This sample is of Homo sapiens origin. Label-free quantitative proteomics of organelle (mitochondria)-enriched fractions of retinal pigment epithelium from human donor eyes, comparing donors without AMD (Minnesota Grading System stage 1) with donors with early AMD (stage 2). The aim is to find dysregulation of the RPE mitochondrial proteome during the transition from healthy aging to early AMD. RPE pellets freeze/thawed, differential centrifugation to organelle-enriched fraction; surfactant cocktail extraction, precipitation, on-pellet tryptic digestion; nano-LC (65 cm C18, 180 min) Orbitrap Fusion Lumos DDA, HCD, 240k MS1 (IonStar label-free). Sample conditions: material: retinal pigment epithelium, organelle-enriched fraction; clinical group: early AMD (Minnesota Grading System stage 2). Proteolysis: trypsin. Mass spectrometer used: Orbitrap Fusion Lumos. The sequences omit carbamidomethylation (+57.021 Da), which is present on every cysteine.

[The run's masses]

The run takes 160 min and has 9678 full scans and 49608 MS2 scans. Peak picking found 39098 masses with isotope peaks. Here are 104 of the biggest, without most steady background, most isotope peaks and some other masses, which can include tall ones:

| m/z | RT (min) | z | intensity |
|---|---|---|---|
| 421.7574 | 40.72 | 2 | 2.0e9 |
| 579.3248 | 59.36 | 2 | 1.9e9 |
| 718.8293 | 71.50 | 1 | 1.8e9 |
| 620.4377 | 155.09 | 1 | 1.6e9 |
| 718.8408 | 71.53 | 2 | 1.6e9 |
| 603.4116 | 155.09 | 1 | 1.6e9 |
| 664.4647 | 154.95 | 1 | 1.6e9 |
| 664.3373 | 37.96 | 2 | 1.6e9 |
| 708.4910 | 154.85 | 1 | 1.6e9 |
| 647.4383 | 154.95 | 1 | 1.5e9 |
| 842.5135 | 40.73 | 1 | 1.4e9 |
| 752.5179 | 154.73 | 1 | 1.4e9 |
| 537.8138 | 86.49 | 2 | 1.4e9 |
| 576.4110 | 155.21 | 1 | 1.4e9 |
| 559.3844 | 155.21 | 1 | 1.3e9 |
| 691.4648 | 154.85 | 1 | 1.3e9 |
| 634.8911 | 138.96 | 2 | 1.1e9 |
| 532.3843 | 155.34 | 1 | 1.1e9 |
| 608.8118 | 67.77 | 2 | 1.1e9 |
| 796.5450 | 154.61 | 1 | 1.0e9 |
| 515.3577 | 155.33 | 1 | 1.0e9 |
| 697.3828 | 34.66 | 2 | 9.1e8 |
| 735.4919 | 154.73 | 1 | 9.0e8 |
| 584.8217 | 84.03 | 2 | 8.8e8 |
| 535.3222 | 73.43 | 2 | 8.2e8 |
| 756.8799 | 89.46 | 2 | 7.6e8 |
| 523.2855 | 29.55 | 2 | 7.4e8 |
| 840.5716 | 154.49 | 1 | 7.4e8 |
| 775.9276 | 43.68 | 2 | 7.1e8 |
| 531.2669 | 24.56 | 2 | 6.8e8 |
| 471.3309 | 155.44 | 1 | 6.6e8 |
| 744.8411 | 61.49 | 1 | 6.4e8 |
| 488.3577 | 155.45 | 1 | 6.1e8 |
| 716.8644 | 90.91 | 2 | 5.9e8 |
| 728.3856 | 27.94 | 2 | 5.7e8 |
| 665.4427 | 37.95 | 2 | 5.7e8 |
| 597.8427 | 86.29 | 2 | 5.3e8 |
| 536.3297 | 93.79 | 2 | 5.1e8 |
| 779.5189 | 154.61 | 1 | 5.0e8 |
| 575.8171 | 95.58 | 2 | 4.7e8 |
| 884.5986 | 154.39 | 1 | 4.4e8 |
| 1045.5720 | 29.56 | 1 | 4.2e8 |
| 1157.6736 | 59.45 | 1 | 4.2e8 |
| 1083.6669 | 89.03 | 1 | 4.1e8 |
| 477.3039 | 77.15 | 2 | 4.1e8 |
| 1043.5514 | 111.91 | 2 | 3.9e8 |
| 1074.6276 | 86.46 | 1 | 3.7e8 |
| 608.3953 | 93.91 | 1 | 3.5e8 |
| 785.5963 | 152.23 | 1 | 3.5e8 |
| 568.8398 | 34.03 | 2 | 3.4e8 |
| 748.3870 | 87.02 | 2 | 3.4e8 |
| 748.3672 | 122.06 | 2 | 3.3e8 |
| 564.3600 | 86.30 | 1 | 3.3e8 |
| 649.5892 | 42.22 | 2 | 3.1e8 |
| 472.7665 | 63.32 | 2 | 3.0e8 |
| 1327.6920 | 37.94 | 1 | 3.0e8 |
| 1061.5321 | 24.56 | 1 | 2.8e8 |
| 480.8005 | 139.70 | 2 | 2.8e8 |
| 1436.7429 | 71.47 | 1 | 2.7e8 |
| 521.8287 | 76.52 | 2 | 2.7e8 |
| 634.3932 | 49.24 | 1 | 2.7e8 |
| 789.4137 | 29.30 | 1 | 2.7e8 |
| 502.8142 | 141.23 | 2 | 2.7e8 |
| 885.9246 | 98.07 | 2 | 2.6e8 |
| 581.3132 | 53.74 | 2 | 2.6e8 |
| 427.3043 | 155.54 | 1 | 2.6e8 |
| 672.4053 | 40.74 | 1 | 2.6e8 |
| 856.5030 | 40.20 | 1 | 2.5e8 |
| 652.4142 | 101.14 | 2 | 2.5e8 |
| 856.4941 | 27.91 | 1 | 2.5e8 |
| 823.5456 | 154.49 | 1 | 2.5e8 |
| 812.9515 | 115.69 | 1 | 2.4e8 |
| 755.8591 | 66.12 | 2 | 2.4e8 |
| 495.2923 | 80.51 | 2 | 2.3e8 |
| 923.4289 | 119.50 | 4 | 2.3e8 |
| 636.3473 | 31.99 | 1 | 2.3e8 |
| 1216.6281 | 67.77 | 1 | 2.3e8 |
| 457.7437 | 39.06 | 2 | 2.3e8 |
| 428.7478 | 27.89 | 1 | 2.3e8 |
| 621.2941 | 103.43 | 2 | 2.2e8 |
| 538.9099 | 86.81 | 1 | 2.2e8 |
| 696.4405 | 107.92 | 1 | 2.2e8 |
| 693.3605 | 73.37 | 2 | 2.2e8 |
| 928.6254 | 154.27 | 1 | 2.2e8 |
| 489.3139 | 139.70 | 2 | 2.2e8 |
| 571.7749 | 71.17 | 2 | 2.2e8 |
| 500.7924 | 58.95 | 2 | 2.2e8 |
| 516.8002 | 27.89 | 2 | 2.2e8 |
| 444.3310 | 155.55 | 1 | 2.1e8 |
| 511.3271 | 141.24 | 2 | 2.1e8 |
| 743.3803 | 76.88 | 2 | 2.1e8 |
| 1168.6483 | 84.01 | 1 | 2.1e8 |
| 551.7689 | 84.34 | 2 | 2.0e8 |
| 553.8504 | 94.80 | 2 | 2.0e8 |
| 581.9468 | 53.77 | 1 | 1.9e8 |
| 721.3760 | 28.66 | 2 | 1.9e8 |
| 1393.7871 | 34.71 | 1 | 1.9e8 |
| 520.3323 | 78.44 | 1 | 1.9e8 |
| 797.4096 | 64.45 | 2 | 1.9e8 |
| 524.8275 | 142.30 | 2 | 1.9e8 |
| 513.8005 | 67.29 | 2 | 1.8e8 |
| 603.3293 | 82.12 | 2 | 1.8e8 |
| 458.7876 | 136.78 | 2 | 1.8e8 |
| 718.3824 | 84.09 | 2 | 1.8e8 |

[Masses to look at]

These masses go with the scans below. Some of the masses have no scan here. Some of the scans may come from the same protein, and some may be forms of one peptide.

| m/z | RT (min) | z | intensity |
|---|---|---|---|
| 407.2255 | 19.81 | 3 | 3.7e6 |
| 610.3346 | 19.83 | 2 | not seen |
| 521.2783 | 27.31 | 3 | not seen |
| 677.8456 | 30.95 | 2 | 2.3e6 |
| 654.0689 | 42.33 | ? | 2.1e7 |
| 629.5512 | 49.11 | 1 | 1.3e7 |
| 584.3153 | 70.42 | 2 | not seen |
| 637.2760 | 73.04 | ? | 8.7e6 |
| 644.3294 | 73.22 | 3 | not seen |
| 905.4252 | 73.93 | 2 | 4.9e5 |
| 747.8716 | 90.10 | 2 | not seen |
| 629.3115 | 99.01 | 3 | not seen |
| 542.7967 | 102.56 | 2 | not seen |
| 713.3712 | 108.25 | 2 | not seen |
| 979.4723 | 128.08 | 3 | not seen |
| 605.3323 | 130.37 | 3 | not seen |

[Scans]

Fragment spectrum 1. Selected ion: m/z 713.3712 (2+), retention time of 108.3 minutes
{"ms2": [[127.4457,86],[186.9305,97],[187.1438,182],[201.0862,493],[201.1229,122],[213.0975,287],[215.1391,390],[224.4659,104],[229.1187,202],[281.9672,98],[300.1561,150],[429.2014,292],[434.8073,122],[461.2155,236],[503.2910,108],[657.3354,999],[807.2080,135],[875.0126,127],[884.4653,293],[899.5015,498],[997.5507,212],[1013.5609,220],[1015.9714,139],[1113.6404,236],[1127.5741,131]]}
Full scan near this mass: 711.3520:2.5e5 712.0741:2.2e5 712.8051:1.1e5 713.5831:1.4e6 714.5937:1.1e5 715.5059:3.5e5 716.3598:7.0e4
Peak annotations:
213.0975	y2
461.2155	y4
657.3354	y6
884.4653	y8
997.5507	y9
201.0862	b2
300.1561	b3
429.2014	b4
201.1229	internal VT
229.1187	internal EV
Candidate: AEVEINIPVTFHG (almost certain)
From: Retinoid isomerohydrolase (RPE65, Q16518)

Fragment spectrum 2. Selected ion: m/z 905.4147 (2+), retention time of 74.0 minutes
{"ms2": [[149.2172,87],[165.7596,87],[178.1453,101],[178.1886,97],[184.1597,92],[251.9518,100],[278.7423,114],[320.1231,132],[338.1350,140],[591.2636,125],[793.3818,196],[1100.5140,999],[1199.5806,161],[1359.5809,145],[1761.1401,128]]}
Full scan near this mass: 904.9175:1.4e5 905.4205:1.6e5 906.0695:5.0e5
Peak annotations:
591.2636	y6
1100.5140	y11
1199.5806	y12
338.1350	b3
320.1231	b3-H2O
Candidate: SYSLCVPVTPDAGCGAR (highly likely)
From: UMP-CMP kinase 2, mitochondrial (CMPK2, Q5EBM0)

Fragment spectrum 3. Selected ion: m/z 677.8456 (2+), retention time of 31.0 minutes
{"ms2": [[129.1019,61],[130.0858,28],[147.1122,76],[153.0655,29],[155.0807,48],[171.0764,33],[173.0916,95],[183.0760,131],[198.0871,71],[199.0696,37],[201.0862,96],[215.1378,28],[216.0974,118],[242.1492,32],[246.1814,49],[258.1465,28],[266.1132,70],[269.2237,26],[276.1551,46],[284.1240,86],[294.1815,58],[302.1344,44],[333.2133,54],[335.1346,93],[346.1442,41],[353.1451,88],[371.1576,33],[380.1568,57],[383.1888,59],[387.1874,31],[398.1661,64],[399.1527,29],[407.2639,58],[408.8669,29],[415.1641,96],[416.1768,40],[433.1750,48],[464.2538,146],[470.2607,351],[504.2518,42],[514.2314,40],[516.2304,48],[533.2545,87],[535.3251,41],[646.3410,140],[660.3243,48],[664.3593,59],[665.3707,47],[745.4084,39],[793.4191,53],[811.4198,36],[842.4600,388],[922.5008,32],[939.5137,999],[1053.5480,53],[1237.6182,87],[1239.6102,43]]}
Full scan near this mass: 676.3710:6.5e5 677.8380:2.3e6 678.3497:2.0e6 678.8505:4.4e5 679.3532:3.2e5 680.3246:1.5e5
Peak annotations:
147.1122	y1
276.1551	y2
533.2545	y4
646.3410	y5
745.4084	y6
842.4600	y7
939.5137	y8
470.2607	y8 2+
1053.5480	y9
201.0862	b2
302.1344	b3
416.1768	b4
129.1019	y1-H2O
130.0858	y1-NH3
258.1465	y2-H2O
387.1874	y3-H2O
516.2304	y4-NH3
183.0760	b2-H2O
284.1240	b3-H2O
398.1661	b4-H2O
399.1527	b4-NH3
173.0916	a2
198.0871	internal TN-H2O
216.0974	internal TN
242.1492	internal IQ
294.1815	internal PPV
407.2639	internal PPVI
535.3251	internal PPVIQ
Candidate: EATNPPVIQEEK (almost certain)
From: Protein disulfide-isomerase A3 (PDIA3, P30101)

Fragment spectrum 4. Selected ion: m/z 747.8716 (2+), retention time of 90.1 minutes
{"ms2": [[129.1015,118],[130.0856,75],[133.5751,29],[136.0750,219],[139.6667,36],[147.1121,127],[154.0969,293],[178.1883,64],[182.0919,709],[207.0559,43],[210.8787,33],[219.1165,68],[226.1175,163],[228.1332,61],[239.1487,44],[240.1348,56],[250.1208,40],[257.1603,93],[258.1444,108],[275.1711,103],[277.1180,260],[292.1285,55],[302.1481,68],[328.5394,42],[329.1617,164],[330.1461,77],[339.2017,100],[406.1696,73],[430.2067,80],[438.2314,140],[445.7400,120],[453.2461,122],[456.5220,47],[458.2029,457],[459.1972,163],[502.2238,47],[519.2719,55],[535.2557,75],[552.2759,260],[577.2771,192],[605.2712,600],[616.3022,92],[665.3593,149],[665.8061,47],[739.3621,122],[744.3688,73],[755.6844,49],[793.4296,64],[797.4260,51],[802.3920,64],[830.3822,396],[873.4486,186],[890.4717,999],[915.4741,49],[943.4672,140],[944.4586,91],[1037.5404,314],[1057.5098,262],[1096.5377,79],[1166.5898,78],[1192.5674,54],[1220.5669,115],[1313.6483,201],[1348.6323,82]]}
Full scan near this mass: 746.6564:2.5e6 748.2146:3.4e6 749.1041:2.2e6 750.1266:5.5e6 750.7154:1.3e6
Peak annotations: none
Candidate: no peptide assigned

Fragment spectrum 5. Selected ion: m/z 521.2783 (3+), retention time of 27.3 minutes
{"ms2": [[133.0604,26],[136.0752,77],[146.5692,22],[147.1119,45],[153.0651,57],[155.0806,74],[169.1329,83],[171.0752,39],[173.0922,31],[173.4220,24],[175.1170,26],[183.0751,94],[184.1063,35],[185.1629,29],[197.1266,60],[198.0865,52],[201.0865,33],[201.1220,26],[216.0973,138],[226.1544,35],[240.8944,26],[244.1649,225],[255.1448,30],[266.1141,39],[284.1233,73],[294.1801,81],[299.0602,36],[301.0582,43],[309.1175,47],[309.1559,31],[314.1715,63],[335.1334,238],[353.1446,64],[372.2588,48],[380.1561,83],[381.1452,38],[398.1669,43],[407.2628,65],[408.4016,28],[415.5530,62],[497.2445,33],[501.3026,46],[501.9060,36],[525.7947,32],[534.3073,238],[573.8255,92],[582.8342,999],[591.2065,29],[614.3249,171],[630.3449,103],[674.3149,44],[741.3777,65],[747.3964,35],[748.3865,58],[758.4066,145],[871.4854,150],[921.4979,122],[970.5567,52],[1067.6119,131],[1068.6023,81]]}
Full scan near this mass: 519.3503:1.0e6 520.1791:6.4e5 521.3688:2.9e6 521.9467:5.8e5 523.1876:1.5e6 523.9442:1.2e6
Peak annotations:
147.1119	y1
244.1649	y2
372.2588	y3
501.3026	y4
630.3449	y5
758.4066	y6
871.4854	y7
970.5567	y8
1067.6119	y9
534.3073	y9 2+
582.8342	y10 2+
183.0751	b2
284.1233	b3
398.1669	b4
226.1544	y2-H2O
741.3777	y6-NH3
525.7947	y9-NH3 2+
573.8255	y10-H2O 2+
266.1141	b3-H2O
380.1561	b4-H2O
674.3149	b7-NH3
155.0806	a2
169.1329	internal PV-CO
173.0922	internal AT
197.1266	internal PV
198.0865	internal TN-H2O
216.0973	internal TN
294.1801	internal PPV
309.1559	internal NPP
407.2628	internal PPVI
Candidate: (pyro)-EATNPPVIQEEKPK (more likely than not)
From: Protein disulfide-isomerase A3 (PDIA3, P30101), if the peptide is right

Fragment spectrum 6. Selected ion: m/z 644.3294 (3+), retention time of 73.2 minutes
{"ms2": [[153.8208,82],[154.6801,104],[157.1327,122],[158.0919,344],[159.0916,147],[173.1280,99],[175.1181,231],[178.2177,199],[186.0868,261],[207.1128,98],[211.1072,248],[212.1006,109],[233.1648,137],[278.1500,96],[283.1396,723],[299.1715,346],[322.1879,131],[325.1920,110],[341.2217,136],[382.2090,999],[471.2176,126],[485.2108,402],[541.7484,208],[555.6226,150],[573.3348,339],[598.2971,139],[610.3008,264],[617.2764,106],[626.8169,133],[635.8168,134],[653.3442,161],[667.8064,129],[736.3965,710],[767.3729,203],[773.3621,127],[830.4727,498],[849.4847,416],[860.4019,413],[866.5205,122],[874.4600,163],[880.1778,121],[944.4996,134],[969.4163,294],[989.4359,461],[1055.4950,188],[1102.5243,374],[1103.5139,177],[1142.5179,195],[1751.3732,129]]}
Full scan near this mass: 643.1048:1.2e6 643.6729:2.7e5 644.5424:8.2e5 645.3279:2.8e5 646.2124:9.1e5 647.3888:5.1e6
Peak annotations:
175.1181	y1
573.3348	y5
736.3965	y6
849.4847	y7
211.1072	b2
969.4163	b9
485.2108	b9 2+
541.7484	b10 2+
598.2971	b11 2+
158.0919	y1-NH3
283.1396	internal GPQ
Candidate: LN(-nh3)GPQDHSHLLYSTIPR (less likely); else LNGPQ(-nh3)DHSHLLYSTIPR (less likely)
The site of the modification is ambiguous.
From: Catenin delta-1 (CTNND1, O60716), if the peptide is right

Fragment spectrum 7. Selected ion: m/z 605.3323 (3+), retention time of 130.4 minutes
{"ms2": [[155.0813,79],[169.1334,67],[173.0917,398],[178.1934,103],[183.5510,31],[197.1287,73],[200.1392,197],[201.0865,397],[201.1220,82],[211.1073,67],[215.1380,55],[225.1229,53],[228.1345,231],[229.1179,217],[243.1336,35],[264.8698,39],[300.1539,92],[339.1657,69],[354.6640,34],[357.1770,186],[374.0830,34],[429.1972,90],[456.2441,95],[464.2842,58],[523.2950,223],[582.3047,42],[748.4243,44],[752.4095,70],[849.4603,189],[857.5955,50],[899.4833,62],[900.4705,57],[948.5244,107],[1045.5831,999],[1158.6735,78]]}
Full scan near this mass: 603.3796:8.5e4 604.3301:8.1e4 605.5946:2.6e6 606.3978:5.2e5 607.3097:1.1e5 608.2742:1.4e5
Compared with scan 1, the neutral mass is about 388.25 Da heavier. Shared peaks include that scan's b2, b3 and b4. Shifted by that mass: scan 1's y4 to 849.4603 (y7 here), y6 to 1045.5831 (y9 here).
Peak annotations:
464.2842	y4
748.4243	y6
849.4603	y7
948.5244	y8
1045.5831	y9
523.2950	y9 2+
1158.6735	y10
201.0865	b2
300.1539	b3
429.1972	b4
173.0917	a2
169.1334	internal PV-CO
197.1287	internal PV
200.1392	internal IN-CO
201.1220	internal VT
211.1073	internal EV-H2O
215.1380	internal EI-CO
225.1229	internal EI-H2O
228.1345	internal IN
229.1179	internal EV
243.1336	internal EI
339.1657	internal EIN-H2O
357.1770	internal EIN
456.2441	internal VEIN
582.3047	internal PVTFH
Candidate: AEVEINIPVTFHGLFK (almost certain)
From: Retinoid isomerohydrolase (RPE65, Q16518)

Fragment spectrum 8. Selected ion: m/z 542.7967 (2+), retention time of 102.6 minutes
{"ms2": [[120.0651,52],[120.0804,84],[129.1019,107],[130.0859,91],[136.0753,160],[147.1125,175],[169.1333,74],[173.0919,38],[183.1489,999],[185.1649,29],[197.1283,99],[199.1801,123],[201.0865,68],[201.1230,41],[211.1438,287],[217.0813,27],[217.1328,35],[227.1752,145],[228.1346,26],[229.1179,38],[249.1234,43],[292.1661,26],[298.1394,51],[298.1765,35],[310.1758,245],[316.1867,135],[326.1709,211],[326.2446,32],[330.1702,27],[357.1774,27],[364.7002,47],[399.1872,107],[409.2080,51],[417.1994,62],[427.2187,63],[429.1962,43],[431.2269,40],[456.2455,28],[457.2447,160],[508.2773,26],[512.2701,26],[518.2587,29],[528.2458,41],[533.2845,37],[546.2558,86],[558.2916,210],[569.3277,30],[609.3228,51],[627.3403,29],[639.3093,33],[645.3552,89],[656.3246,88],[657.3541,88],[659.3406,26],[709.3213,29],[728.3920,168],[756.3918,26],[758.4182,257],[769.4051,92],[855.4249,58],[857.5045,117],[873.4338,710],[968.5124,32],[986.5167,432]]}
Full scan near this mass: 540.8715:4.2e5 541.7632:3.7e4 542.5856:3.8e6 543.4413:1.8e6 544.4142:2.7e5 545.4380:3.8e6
Against scan 1, this peptide measures about 341.15 Da lighter. The peaks in common include scan 1's b2 and b4. Moved by the same mass: scan 1's y4 to 120.0651 (y1 here), y6 to 316.1867 (y3 here).
Peak annotations:
120.0651	y1
316.1867	y3
201.0865	b2
429.1962	b4
656.3246	b6
769.4051	b7
201.1230	y2-H2O
298.1765	y3-H2O
173.0919	a2
Candidate: AEVEINIPVT (more likely than not)
From: Retinoid isomerohydrolase (RPE65, Q16518), if the peptide is right

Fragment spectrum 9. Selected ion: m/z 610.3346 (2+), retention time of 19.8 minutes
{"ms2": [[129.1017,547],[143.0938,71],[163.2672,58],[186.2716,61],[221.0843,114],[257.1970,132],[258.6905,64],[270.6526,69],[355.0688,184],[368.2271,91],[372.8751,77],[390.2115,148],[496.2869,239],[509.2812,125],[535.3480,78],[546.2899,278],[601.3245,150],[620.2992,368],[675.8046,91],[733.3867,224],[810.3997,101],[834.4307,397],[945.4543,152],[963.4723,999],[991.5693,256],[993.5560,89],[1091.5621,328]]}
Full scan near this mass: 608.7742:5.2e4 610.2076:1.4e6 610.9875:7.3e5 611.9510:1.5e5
Peak annotations:
390.2115	y4
620.2992	y6
733.3867	y7
834.4307	y8
963.4723	y9
1091.5621	y10
546.2899	y10 2+
257.1970	b2
945.4543	y9-H2O
368.2271	b3-H2O
601.3245	parent-H2O 2+
Candidate: KKETITESAGR (almost certain)
From: Calcium load-activated calcium channel (TMCO1, Q9UM00)

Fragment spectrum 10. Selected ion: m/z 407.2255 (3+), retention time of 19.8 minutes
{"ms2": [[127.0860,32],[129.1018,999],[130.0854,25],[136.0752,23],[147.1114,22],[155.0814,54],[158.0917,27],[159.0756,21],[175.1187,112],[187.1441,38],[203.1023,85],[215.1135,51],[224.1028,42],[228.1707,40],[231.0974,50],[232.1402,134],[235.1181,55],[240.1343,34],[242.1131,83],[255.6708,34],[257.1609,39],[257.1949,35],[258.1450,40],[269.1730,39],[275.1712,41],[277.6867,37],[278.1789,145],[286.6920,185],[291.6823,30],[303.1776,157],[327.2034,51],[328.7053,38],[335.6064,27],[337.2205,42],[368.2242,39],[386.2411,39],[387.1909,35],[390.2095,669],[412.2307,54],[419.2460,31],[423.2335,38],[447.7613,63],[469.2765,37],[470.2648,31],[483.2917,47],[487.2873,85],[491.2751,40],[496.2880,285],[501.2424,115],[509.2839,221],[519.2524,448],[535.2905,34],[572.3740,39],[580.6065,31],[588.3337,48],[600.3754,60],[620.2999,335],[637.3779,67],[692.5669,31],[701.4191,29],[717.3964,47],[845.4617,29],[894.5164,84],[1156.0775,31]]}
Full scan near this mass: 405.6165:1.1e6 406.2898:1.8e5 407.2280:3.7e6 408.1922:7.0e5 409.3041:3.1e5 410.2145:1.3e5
The same neutral mass as scan 9, in a different charge state and at about the same time. Recurring here: scan 9's b2, y4 and y6.
Peak annotations:
175.1187	y1
232.1402	y2
303.1776	y3
390.2095	y4
519.2524	y5
620.2999	y6
257.1949	b2
129.1018	b2 2+
386.2411	b3
487.2873	b4
600.3754	b5
701.4191	b6
158.0917	y1-NH3
215.1135	y2-NH3
501.2424	y5-H2O
469.2765	b4-H2O
470.2648	b4-NH3
291.6823	b5-H2O 2+
572.3740	a5
159.0756	internal SA
203.1023	internal ET-CO
231.0974	internal ET
240.1343	internal KE-H2O
258.1450	internal KE
Candidate: KKETITESAGR (almost certain)
From: Calcium load-activated calcium channel (TMCO1, Q9UM00)

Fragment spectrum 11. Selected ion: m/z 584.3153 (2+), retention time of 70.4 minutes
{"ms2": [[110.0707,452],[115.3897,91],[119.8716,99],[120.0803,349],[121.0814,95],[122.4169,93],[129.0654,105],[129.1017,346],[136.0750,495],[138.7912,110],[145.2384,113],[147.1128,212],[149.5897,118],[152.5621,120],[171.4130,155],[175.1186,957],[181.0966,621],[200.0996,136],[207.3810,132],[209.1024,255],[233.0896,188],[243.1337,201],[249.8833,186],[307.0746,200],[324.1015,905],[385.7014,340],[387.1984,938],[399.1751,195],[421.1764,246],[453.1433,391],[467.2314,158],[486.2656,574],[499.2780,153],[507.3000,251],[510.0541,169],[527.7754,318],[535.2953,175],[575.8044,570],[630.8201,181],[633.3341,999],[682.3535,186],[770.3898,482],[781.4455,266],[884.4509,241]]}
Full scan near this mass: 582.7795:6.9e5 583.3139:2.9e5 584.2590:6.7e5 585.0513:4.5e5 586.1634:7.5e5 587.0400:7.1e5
Peak annotations:
175.1186	y1
387.1984	y3
486.2656	y4
633.3341	y5
770.3898	y6
385.7014	y6 2+
527.7754	y9 2+
535.2953	b5
781.4455	b7
507.3000	a5
575.8044	parent-NH3 2+
399.1751	internal NHF
110.0707	imm(H)
120.0803	imm(F)
Candidate: LGLNHFVPDR (almost certain)
From: Retinoid isomerohydrolase (RPE65, Q16518)

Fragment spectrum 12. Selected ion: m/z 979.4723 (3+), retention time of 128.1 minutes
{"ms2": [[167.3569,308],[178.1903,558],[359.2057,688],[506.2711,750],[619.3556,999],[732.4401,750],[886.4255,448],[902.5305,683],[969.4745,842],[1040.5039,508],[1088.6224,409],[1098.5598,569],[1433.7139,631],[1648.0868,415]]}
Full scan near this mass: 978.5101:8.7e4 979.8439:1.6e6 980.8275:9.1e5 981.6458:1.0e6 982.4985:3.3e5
Peak annotations:
359.2057	y3
506.2711	y4
619.3556	y5
732.4401	y6
902.5305	y8
1088.6224	y10
969.4745	y17 2+
1098.5598	b10
Candidate: FAHTNVESLVNEYDDNGEGIILFRPS (highly likely)
From: Protein disulfide-isomerase A3 (PDIA3, P30101)

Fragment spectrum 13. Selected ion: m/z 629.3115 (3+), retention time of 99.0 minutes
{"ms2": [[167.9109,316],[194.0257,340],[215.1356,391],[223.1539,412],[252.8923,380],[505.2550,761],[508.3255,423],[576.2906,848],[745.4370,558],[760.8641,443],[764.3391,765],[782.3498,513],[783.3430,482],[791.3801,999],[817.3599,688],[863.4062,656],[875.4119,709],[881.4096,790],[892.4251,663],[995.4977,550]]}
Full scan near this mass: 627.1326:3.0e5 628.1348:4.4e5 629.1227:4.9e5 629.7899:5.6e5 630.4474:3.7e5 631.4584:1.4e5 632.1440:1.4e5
Peak annotations:
505.2550	y4
576.2906	y5
791.3801	y7
892.4251	y8
782.3498	b6
881.4096	b7
875.4119	y8-NH3
764.3391	b6-H2O
863.4062	b7-H2O
223.1539	a2
Candidate: HIEWESVLTNTAGCLR (highly likely)
From: Catenin delta-1 (CTNND1, O60716)

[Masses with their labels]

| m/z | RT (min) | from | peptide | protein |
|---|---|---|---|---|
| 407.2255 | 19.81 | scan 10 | KKETITESAGR | TMCO1 |
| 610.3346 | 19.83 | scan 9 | KKETITESAGR | TMCO1 |
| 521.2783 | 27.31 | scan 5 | (pyro)-EATNPPVIQEEKPK (uncertain) | PDIA3, if the peptide is right |
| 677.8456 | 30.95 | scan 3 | EATNPPVIQEEK | PDIA3 |
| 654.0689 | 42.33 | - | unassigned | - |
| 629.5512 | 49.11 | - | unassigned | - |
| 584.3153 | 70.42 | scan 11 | LGLNHFVPDR | RPE65 |
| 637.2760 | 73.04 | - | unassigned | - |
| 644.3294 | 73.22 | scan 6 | LN(-nh3)GPQDHSHLLYSTIPR (only a guess) | CTNND1, if the peptide is right |
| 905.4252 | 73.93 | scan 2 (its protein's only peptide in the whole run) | SYSLCVPVTPDAGCGAR | CMPK2 (rests on one peptide) |
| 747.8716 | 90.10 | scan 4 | unassigned | - |
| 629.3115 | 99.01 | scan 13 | HIEWESVLTNTAGCLR | CTNND1 |
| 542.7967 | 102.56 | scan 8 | AEVEINIPVT (uncertain) | RPE65, if the peptide is right |
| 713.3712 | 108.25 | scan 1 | AEVEINIPVTFHG | RPE65 |
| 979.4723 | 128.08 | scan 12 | FAHTNVESLVNEYDDNGEGIILFRPS | PDIA3 |
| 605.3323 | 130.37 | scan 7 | AEVEINIPVTFHGLFK | RPE65 |

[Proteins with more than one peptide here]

- Scans 1, 7 and 11: 3 peptides of Retinoid isomerohydrolase (RPE65, Q16518). These scans cover residues 437-446 and 516-531 of its 533 residues. Scan 8 may belong here too.
- Scans 3 and 12: 2 peptides of Protein disulfide-isomerase A3 (PDIA3, P30101). These scans cover residues 184-209 and 483-494 of its 505 residues. Scan 5 may belong here too.